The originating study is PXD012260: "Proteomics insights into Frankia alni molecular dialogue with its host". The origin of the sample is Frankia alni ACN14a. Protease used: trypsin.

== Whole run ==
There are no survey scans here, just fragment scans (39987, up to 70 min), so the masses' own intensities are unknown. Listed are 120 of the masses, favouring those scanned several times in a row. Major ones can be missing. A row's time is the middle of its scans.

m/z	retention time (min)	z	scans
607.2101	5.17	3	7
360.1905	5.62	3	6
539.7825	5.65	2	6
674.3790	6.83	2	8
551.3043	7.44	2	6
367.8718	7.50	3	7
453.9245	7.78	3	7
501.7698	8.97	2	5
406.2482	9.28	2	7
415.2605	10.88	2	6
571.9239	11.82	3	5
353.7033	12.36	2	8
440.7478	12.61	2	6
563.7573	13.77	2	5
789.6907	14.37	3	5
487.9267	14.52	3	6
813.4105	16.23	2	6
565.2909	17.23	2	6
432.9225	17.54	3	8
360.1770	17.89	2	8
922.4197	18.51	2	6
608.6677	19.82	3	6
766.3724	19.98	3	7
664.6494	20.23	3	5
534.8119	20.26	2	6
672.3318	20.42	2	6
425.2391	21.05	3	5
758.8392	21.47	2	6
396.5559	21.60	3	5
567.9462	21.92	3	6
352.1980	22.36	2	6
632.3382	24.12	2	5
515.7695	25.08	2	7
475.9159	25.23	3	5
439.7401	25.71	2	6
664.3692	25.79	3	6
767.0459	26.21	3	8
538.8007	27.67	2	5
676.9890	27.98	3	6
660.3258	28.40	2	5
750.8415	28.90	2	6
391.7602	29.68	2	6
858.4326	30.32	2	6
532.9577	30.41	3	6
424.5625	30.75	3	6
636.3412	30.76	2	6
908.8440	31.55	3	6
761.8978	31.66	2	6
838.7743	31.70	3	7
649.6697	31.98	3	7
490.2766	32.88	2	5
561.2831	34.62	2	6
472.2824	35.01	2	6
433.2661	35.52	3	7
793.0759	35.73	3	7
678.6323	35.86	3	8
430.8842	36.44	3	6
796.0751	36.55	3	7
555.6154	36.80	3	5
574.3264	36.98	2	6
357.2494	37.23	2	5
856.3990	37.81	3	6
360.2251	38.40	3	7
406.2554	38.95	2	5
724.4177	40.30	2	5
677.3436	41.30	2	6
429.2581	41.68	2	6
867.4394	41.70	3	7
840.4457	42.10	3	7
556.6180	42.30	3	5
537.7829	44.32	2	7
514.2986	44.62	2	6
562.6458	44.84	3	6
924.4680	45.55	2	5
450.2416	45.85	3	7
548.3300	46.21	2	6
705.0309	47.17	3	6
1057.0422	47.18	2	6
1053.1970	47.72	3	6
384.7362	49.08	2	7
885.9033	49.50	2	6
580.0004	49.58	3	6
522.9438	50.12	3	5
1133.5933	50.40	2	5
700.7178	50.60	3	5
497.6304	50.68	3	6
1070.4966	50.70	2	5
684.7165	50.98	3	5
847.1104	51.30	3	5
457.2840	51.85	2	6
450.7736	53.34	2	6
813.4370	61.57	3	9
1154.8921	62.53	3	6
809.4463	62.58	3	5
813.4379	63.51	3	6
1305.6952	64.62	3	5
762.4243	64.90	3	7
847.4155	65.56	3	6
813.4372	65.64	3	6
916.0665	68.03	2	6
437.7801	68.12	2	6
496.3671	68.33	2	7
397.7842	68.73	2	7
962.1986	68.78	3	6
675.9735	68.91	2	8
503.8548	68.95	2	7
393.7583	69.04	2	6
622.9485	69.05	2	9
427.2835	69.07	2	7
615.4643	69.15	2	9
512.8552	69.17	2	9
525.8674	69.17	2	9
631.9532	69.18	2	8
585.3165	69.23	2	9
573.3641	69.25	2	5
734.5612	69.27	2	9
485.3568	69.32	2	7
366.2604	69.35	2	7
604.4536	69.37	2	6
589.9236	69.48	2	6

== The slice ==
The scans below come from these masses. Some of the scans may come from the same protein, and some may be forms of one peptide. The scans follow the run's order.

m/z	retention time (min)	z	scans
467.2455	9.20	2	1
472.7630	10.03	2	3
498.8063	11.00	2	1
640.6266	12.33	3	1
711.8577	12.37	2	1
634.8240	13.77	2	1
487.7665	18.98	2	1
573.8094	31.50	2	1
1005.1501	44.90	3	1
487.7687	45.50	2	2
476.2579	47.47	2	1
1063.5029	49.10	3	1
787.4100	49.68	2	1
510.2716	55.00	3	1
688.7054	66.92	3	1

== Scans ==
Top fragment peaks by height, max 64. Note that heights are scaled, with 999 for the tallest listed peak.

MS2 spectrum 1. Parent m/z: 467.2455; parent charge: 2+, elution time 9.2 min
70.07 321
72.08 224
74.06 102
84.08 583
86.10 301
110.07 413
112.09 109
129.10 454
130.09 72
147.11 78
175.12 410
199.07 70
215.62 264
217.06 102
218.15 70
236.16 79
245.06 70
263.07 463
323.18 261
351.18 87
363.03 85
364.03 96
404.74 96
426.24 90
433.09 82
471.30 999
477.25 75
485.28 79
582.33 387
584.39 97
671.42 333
Assignments:
m/z 175.12: y1 +R
m/z 471.30: y4 +PAK
m/z 236.16: y4(2+)
m/z 584.39: y5 +L
m/z 671.42: y6 +S
m/z 263.07: b2 +M[Oxidation]D
m/z 199.07: b2-CH4SO
m/z 245.06: b2-H2O
m/z 70.07: P immonium
m/z 84.08: K-NH3 immonium
m/z 86.10: L/I immonium
m/z 112.09: R-NH3 immonium
Hits:
  M[Oxidation]DSLPAKR	0.99
From: histidine kinase (FRAAL1148, Q0RRK7)

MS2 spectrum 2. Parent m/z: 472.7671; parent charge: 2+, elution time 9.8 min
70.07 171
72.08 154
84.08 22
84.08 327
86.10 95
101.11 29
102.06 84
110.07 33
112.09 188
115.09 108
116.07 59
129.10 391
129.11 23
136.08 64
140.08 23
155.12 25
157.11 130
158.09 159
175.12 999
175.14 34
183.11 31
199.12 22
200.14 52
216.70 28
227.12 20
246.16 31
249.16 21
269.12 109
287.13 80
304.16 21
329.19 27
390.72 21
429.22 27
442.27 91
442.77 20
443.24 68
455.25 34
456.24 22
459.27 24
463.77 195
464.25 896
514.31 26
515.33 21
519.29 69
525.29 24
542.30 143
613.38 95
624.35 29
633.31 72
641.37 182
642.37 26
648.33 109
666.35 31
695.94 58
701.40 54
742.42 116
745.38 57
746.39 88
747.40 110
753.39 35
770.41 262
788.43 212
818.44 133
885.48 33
Assignments:
m/z 175.12: y1 +R
m/z 304.16: y2 +E
m/z 701.40: y6
m/z 788.43: y7 +S
m/z 429.22: b4
m/z 542.30: b5 +L
m/z 641.37: b6 +V
m/z 770.41: b7 +E
m/z 157.11: y1-H2O
m/z 158.09: y1-NH3
m/z 287.13: y2-NH3
m/z 227.12: b2-NH3
m/z 525.29: b5-NH3
m/z 624.35: b6-NH3
m/z 753.39: b7-NH3
m/z 129.11: a1
m/z 514.31: a5
m/z 613.38: a6
m/z 742.42: a7
m/z 463.77: p-H2O(2+)
m/z 464.25: p-NH3(2+)
m/z 72.08: V immonium
m/z 86.10: L/I immonium
m/z 102.06: E immonium
m/z 112.09: R-NH3 immonium
Hits:
  RSQGLVER	0.99
From: histidine kinase (FRAAL1148, Q0RRK7)

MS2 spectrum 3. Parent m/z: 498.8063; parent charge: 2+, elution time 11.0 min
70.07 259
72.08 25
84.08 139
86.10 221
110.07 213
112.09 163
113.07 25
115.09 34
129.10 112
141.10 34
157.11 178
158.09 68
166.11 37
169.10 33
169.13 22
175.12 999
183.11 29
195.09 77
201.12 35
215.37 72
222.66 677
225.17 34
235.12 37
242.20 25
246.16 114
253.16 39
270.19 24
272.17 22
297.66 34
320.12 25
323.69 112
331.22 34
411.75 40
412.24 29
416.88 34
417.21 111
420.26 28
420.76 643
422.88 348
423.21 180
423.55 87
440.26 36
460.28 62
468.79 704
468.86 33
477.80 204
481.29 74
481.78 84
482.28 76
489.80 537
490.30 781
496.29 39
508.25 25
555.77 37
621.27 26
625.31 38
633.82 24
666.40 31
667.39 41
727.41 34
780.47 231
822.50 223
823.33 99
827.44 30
Assignments:
m/z 175.12: y1 +R
m/z 331.22: y2 +R
m/z 727.41: y6
m/z 420.76: y7(2+) +L
m/z 270.19: b2 +RL
m/z 496.29: b4 +PE
m/z 666.40: b6 +AV
m/z 822.50: b7 +R
m/z 411.75: b7(2+)
m/z 157.11: y1-H2O
m/z 158.09: y1-NH3
m/z 412.24: y7-NH3(2+)
m/z 253.16: b2-NH3
m/z 242.20: a2
m/z 489.80: p-H2O(2+)
m/z 490.30: p-NH3(2+)
m/z 70.07: P immonium
m/z 72.08: V immonium
m/z 86.10: L/I immonium
m/z 112.09: R-NH3 immonium
Hits:
  RLPEAVRR	0.95
From: histidine kinase (FRAAL1148, Q0RRK7)

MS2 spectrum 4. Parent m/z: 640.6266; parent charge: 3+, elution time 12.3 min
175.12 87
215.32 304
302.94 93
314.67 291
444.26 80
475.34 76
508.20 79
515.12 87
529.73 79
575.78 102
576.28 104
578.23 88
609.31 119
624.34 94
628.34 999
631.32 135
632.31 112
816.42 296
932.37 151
Assignments:
m/z 175.12: y1 +R
m/z 444.26: y4 +TAP
m/z 628.34: y6 +PS
m/z 314.67: y6(2+)
m/z 816.42: y8 +ST
m/z 932.37: b9
m/z 508.20: b10-H2O(2+)
Hits:
  NDRDSETGGTASTPSTAPR	0.90
From: histidine kinase (FRAAL1148, Q0RRK7)

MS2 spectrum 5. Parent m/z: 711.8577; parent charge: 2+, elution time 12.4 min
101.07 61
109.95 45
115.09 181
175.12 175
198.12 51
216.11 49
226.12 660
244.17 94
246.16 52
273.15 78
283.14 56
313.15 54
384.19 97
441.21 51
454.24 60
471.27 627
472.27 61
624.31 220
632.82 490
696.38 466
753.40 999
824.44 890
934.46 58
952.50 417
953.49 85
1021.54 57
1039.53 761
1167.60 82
Assignments:
m/z 175.12: y1 +R
m/z 246.16: y2 +A
m/z 471.27: y4 +PQ
m/z 696.38: y6 +PQ
m/z 753.40: y7 +G
m/z 824.44: y8 +A
m/z 952.50: y9 +Q
m/z 1039.53: y10 +S
m/z 632.82: y12(2+) +PQ
m/z 384.19: b4
m/z 454.24: y4-NH3
m/z 624.31: y12-NH3(2+)
m/z 198.12: int. PQ-CO
m/z 226.12: int. PQ
m/z 283.14: int. GPQ
m/z 313.15: int. PQS
m/z 441.21: int. PQSQ
m/z 101.07: Q immonium
Hits:
  TGPQSQAGPQPQAR	0.99
From: histidine kinase (FRAAL1148, Q0RRK7)

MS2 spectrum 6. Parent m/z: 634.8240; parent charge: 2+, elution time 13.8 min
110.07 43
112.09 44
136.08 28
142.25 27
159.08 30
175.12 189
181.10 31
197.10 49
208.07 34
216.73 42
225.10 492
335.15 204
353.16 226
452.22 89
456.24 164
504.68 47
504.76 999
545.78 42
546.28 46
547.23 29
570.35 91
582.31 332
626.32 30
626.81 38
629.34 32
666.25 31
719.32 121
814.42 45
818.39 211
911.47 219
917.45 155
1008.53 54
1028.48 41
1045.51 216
Assignments:
m/z 175.12: y1 +R
m/z 629.34: y7
m/z 814.42: y10 +GGA
m/z 911.47: y11 +P
m/z 456.24: y11(2+)
m/z 1008.53: y12 +P
m/z 504.76: y12(2+)
m/z 159.08: b2 +TG
m/z 546.28: y13-H2O(2+)
m/z 112.09: R-NH3 immonium
Hits:
  TGTPPGGAAGGTAPR isolated at M+1	0.90
From: histidine kinase (FRAAL1148, Q0RRK7)

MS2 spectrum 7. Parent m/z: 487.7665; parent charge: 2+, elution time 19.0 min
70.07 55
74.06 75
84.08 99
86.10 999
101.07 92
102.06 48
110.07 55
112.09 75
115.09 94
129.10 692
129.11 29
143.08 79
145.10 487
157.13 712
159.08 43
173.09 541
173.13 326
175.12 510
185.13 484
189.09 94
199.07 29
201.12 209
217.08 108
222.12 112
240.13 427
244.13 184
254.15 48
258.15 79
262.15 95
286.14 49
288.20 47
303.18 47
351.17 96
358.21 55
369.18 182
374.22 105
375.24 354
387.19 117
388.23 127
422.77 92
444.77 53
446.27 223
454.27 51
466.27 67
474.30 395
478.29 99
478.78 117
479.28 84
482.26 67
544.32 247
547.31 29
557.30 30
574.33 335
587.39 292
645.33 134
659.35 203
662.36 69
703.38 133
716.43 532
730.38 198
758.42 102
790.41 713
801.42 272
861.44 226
Assignments:
m/z 175.12: y1 +R
m/z 288.20: y2 +L
m/z 375.24: y3 +S
m/z 446.27: y4 +A
m/z 574.33: y5 +Q
m/z 703.38: y6 +E
m/z 790.41: y7 +S
m/z 861.44: y8 +A
m/z 185.13: b2 +LA
m/z 358.21: y3-NH3
m/z 557.30: y5-NH3
m/z 387.19: y7-NH3(2+)
m/z 254.15: b3-H2O
m/z 157.13: a2
m/z 86.10: L/I immonium
m/z 101.07: Q immonium
m/z 102.06: E immonium
m/z 112.09: R-NH3 immonium
m/z 129.11: R immonium
Hits:
  LASEQASLR	0.99
From: histidine kinase (FRAAL1148, Q0RRK7)

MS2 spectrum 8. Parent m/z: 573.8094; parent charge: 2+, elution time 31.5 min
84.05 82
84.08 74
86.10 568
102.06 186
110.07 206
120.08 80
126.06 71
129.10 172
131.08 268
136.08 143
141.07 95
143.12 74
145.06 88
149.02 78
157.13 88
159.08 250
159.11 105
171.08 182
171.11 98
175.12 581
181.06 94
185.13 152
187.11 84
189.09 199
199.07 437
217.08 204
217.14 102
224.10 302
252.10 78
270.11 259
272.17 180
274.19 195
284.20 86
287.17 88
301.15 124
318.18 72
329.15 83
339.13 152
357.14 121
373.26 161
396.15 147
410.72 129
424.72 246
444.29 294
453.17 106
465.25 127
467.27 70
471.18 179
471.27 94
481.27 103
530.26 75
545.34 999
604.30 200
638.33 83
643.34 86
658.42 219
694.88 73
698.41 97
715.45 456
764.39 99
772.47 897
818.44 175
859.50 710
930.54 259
Assignments:
m/z 175.12: y1 +R
m/z 274.19: y2 +V
m/z 373.26: y3 +V
m/z 444.29: y4 +A
m/z 545.34: y5 +T
m/z 658.42: y6 +I
m/z 715.45: y7 +G
m/z 772.47: y8 +G
m/z 859.50: y9 +S
m/z 930.54: y10 +A
m/z 217.08: b2 +ES
m/z 199.07: b2-H2O
m/z 270.11: b3-H2O
m/z 357.14: b4-H2O
m/z 471.18: b6-H2O
m/z 102.06: a1
m/z 189.09: a2
m/z 131.08: int. SA-CO
m/z 141.07: int. SA-H2O
m/z 143.12: int. GI-CO
m/z 145.06: int. SG
m/z 159.08: int. SA
m/z 171.11: int. GI
m/z 84.05: E-H2O immonium
m/z 86.10: L/I immonium
Hits:
  ESASGGITAVVR	0.99
From: histidine kinase (FRAAL1148, Q0RRK7)

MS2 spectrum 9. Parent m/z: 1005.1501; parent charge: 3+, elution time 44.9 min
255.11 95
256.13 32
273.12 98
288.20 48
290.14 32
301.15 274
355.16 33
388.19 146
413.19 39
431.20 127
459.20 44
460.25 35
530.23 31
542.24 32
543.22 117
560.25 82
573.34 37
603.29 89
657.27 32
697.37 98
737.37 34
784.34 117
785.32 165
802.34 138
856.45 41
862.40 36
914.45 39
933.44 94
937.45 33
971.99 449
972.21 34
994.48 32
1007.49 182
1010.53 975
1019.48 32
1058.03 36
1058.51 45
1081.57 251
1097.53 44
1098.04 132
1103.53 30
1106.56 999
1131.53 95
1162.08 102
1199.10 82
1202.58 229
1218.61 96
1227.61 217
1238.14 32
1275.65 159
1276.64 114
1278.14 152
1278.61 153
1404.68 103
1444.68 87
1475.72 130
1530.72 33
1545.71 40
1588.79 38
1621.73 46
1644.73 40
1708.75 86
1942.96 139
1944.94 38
Assignments:
m/z 290.14: y2 +DR
m/z 460.25: y4 +AV
m/z 573.34: y5 +I
m/z 856.45: y8 +PGE
m/z 1010.53: y10 +PG
m/z 1081.57: y11 +A
m/z 1218.61: y12 +H
m/z 1275.65: y13 +G
m/z 1404.68: y14 +E
m/z 1475.72: y15 +A
m/z 1588.79: y16 +L
m/z 1942.96: y19 +PEQ
m/z 971.99: y19(2+)
m/z 1007.49: y20(2+) +A
m/z 1058.03: y21(2+) +T
m/z 1106.56: y22(2+) +P
m/z 1199.10: y24(2+) +GQ
m/z 1227.61: y25(2+) +G
m/z 1278.14: y26(2+) +T
m/z 273.12: b3 +GTN
m/z 459.20: b4 +W
m/z 560.25: b5 +T
m/z 802.34: b8 +GGQ
m/z 914.45: y18-H2O(2+)
m/z 1097.53: y22-H2O(2+)
m/z 1098.04: y22-NH3(2+)
m/z 1162.08: y23-NH3(2+)
m/z 255.11: b3-H2O
m/z 542.24: b5-H2O
m/z 543.22: b5-NH3
m/z 657.27: b7-NH3
m/z 784.34: b8-H2O
m/z 785.32: b8-NH3
m/z 431.20: a4
m/z 355.16: int. PEQ
Hits:
  GTNWTGGQPTAPEQLAEGHAPGPGEIAVDR	0.99
From: ABC transport system integral membrane protein (FRAAL2863, Q0RLU7)

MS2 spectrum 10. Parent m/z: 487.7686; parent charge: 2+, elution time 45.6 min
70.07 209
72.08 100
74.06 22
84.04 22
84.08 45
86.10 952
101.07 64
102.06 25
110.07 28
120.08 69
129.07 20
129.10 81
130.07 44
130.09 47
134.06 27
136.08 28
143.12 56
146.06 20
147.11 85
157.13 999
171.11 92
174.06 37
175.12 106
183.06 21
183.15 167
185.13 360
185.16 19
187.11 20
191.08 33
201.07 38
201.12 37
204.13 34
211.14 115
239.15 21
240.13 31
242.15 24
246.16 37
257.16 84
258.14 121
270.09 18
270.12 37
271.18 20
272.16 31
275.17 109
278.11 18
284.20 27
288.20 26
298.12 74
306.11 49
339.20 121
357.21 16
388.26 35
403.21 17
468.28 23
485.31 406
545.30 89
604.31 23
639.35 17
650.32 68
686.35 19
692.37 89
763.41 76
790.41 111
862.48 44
The same precursor as scan 7, but 27 min later. Shared peaks include scan 7's b2, y1, y2 and y7.
Assignments:
m/z 175.12: y1 +R
m/z 288.20: y2 +L
m/z 790.41: y7
m/z 185.13: b2 +LA
m/z 272.16: b3 +S
m/z 271.18: y2-NH3
m/z 686.35: y6-NH3
m/z 157.13: a2
m/z 201.12: int. SL
m/z 84.04: E-H2O immonium
m/z 86.10: L/I immonium
m/z 101.07: Q immonium
m/z 102.06: E immonium
Hits:
  LASEQASLR	0.75
From: histidine kinase (FRAAL1148, Q0RRK7), if the peptide is right

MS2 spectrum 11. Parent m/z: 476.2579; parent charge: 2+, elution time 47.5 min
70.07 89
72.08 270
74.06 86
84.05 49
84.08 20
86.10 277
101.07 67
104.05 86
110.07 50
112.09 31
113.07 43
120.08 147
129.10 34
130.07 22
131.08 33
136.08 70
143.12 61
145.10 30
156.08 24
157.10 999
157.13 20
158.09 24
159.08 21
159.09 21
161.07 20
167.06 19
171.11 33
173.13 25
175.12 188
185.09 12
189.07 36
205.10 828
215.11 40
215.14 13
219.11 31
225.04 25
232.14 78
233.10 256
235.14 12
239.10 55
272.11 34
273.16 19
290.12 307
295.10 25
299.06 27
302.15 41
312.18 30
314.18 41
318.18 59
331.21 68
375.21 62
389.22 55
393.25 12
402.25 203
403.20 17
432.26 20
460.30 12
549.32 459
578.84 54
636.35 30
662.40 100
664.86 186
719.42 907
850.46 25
Assignments:
m/z 175.12: y1 +R
m/z 232.14: y2 +G
m/z 331.21: y3 +V
m/z 402.25: y4 +A
m/z 549.32: y5 +F
m/z 662.40: y6 +L
m/z 719.42: y7 +G
m/z 850.46: y8 +M
m/z 233.10: b2 +TM
m/z 290.12: b3 +G
m/z 403.20: b4 +L
m/z 158.09: y1-NH3
m/z 215.11: y2-NH3
m/z 314.18: y3-NH3
m/z 272.11: b3-H2O
m/z 74.06: a1
m/z 205.10: a2
m/z 375.21: a4
m/z 129.10: int. VG-CO
m/z 143.12: int. GL-CO
m/z 157.10: int. VG
m/z 161.07: int. MG-CO
m/z 171.11: int. GL
m/z 189.07: int. MG
m/z 219.11: int. FA
m/z 302.15: int. MGL
m/z 318.18: int. GLF
m/z 389.22: int. GLFA
m/z 72.08: V immonium
m/z 86.10: L/I immonium
m/z 104.05: M immonium
m/z 112.09: R-NH3 immonium
m/z 120.08: F immonium
Hits:
  TMGLFAVGR	0.99
From: histidine kinase (FRAAL1148, Q0RRK7)

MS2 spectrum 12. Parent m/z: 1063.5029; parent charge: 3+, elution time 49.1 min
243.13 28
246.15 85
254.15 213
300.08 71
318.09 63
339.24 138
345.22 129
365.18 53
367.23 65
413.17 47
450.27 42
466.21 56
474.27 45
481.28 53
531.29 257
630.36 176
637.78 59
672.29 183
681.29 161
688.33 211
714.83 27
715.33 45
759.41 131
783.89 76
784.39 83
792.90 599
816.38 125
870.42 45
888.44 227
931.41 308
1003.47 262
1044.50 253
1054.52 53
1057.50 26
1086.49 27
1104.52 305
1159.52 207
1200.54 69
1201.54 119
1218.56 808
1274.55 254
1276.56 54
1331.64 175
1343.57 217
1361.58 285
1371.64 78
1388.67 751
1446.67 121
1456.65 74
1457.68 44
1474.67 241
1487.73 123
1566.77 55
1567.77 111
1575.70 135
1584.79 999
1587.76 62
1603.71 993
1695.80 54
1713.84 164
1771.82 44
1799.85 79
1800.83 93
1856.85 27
Assignments:
m/z 246.15: y2 +AR
m/z 345.22: y3 +V
m/z 474.27: y4 +E
m/z 531.29: y5 +G
m/z 630.36: y6 +V
m/z 759.41: y7 +E
m/z 888.44: y8 +E
m/z 1003.47: y9 +D
m/z 1104.52: y10 +T
m/z 1218.56: y11 +N
m/z 1331.64: y12 +I
m/z 1388.67: y13 +G
m/z 1487.73: y14 +V
m/z 1584.79: y15 +P
m/z 792.90: y15(2+)
m/z 1713.84: y16 +E
m/z 688.33: b6
m/z 816.38: b7 +Q
m/z 931.41: b8 +D
m/z 466.21: b8(2+)
m/z 1044.50: b9 +I
m/z 1159.52: b10 +D
m/z 1274.55: b11 +D
m/z 637.78: b11(2+)
m/z 1361.58: b12 +S
m/z 681.29: b12(2+)
m/z 1474.67: b13 +I
m/z 1603.71: b14 +E
m/z 1799.85: b16 +PV
m/z 1856.85: b17 +G
m/z 870.42: y8-H2O
m/z 1200.54: y11-H2O
m/z 1201.54: y11-NH3
m/z 1371.64: y13-NH3
m/z 1566.77: y15-H2O
m/z 1567.77: y15-NH3
m/z 783.89: y15-H2O(2+)
m/z 784.39: y15-NH3(2+)
m/z 1695.80: y16-H2O
m/z 1343.57: b12-H2O
m/z 672.29: b12-H2O(2+)
m/z 1456.65: b13-H2O
m/z 1446.67: a13
m/z 1057.50: p-NH3(3+)
m/z 243.13: int. IE
m/z 254.15: int. PVG
m/z 300.08: int. DDS-H2O
m/z 318.09: int. DDS
m/z 367.23: int. PVGI
m/z 481.28: int. PVGIN
Hits:
  LRDSTDQDIDDSIEPVGINTDEEVGEVAR isolated at M+1	0.99
From: histidine kinase (FRAAL1148, Q0RRK7)

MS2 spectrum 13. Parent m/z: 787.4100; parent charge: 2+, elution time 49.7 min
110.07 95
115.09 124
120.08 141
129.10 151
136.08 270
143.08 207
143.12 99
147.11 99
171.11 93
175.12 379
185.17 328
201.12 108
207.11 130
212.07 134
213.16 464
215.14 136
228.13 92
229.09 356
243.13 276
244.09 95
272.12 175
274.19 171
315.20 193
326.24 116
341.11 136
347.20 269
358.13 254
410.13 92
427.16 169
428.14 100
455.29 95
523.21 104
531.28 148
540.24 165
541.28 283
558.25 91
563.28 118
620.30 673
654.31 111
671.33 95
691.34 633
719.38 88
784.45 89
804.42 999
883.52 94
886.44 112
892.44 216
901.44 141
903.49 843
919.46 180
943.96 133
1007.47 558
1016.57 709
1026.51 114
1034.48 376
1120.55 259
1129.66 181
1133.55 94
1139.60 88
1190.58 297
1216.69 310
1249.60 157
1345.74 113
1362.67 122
Assignments:
m/z 175.12: y1 +R
m/z 347.20: y3 +TA
m/z 563.28: y5 +TD
m/z 620.30: y6 +G
m/z 691.34: y7 +A
m/z 804.42: y8 +L
m/z 903.49: y9 +V
m/z 1016.57: y10 +L
m/z 1129.66: y11 +L
m/z 1216.69: y12 +S
m/z 1345.74: y13 +E
m/z 229.09: b2 +NN
m/z 358.13: b3 +E
m/z 558.25: b5 +SL
m/z 671.33: b6 +L
m/z 212.07: b2-NH3
m/z 341.11: b3-NH3
m/z 427.16: b4-H2O
m/z 428.14: b4-NH3
m/z 540.24: b5-H2O
m/z 654.31: b6-NH3
m/z 185.17: int. LV-CO
m/z 201.12: int. SL
m/z 213.16: int. LV
m/z 244.09: int. NE
m/z 326.24: int. LLV
Hits:
  NNESLLVLAGTDTAR	0.99
From: histidine kinase (FRAAL1148, Q0RRK7)

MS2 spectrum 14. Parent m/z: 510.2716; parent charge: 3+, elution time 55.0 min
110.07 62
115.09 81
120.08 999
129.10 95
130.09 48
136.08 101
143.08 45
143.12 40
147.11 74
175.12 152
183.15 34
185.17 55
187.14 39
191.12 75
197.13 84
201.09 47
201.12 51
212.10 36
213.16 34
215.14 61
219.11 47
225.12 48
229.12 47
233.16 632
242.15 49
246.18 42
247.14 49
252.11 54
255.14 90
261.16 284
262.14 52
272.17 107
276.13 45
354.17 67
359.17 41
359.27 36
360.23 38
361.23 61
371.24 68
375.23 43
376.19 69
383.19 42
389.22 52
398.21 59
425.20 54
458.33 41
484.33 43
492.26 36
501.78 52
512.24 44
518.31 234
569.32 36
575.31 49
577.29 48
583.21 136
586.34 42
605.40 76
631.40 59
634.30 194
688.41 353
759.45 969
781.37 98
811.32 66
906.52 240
Assignments:
m/z 147.11: y1 +K
m/z 246.18: y2 +V
m/z 359.27: y3 +L
m/z 458.33: y4 +V
m/z 605.40: y5 +F
m/z 252.11: b2 +HN
m/z 583.21: b5 +TDD
m/z 811.32: b7 +LD
m/z 129.10: y1-H2O
m/z 130.09: y1-NH3
m/z 360.23: int. LFV
m/z 110.07: H immonium
m/z 120.08: F immonium
Hits:
  HNTDDLDLFVLVK	0.99
From: ABC transport system integral membrane protein (FRAAL2863, Q0RLU7)

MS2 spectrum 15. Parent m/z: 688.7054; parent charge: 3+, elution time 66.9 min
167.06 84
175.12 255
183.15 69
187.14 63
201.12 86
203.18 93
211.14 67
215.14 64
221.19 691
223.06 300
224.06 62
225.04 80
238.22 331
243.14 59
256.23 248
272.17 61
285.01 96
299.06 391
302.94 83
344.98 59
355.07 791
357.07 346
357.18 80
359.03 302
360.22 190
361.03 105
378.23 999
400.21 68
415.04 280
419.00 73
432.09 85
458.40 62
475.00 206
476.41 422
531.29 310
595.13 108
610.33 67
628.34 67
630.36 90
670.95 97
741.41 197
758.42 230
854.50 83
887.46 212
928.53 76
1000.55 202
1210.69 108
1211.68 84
Assignments: -
Hits: no reliable match
Seems to contain ions of: ISALNEILPILEQVVQER (3+), giving y1 175.12, b2 201.12, y4 531.29, y5 630.36, y6 758.42, b8 854.50, y7 887.46, y8 1000.55

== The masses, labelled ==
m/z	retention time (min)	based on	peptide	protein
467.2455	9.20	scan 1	M[Oxidation]DSLPAKR	histidine kinase (Q0RRK7)
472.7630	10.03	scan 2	RSQGLVER	histidine kinase (Q0RRK7)
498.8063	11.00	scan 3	RLPEAVRR	histidine kinase (Q0RRK7)
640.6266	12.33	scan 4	NDRDSETGGTASTPSTAPR	histidine kinase (Q0RRK7)
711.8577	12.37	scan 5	TGPQSQAGPQPQAR	histidine kinase (Q0RRK7)
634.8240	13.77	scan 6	TGTPPGGAAGGTAPR isolated at M+1	histidine kinase (Q0RRK7)
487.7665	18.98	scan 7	LASEQASLR	histidine kinase (Q0RRK7)
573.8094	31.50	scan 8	ESASGGITAVVR	histidine kinase (Q0RRK7)
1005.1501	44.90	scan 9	GTNWTGGQPTAPEQLAEGHAPGPGEIAVDR	ABC transport system integral membrane protein (Q0RLU7)
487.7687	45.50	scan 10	LASEQASLR (uncertain)	histidine kinase (Q0RRK7), if the peptide is right
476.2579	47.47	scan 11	TMGLFAVGR	histidine kinase (Q0RRK7)
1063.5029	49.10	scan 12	LRDSTDQDIDDSIEPVGINTDEEVGEVAR isolated at M+1	histidine kinase (Q0RRK7)
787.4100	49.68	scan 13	NNESLLVLAGTDTAR	histidine kinase (Q0RRK7)
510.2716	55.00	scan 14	HNTDDLDLFVLVK	ABC transport system integral membrane protein (Q0RLU7)
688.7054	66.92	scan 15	unknown	-

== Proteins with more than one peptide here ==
- Scans 1, 2, 3, 4, 5, 6, 7, 8, 11, 12 and 13: 11 peptides of histidine kinase (FRAAL1148, Q0RRK7). These scans cover residues 176-183, 411-447, 459-467, 480-487, 521-535, 648-656, 669-680, 818-836, 893-907 and 1052-1065 of its 1358 residues. Scan 10 may belong here too.
- Scans 9 and 14: 2 peptides of ABC transport system integral membrane protein (FRAAL2863, Q0RLU7). These scans cover residues 121-150 and 658-670 of its 843 residues.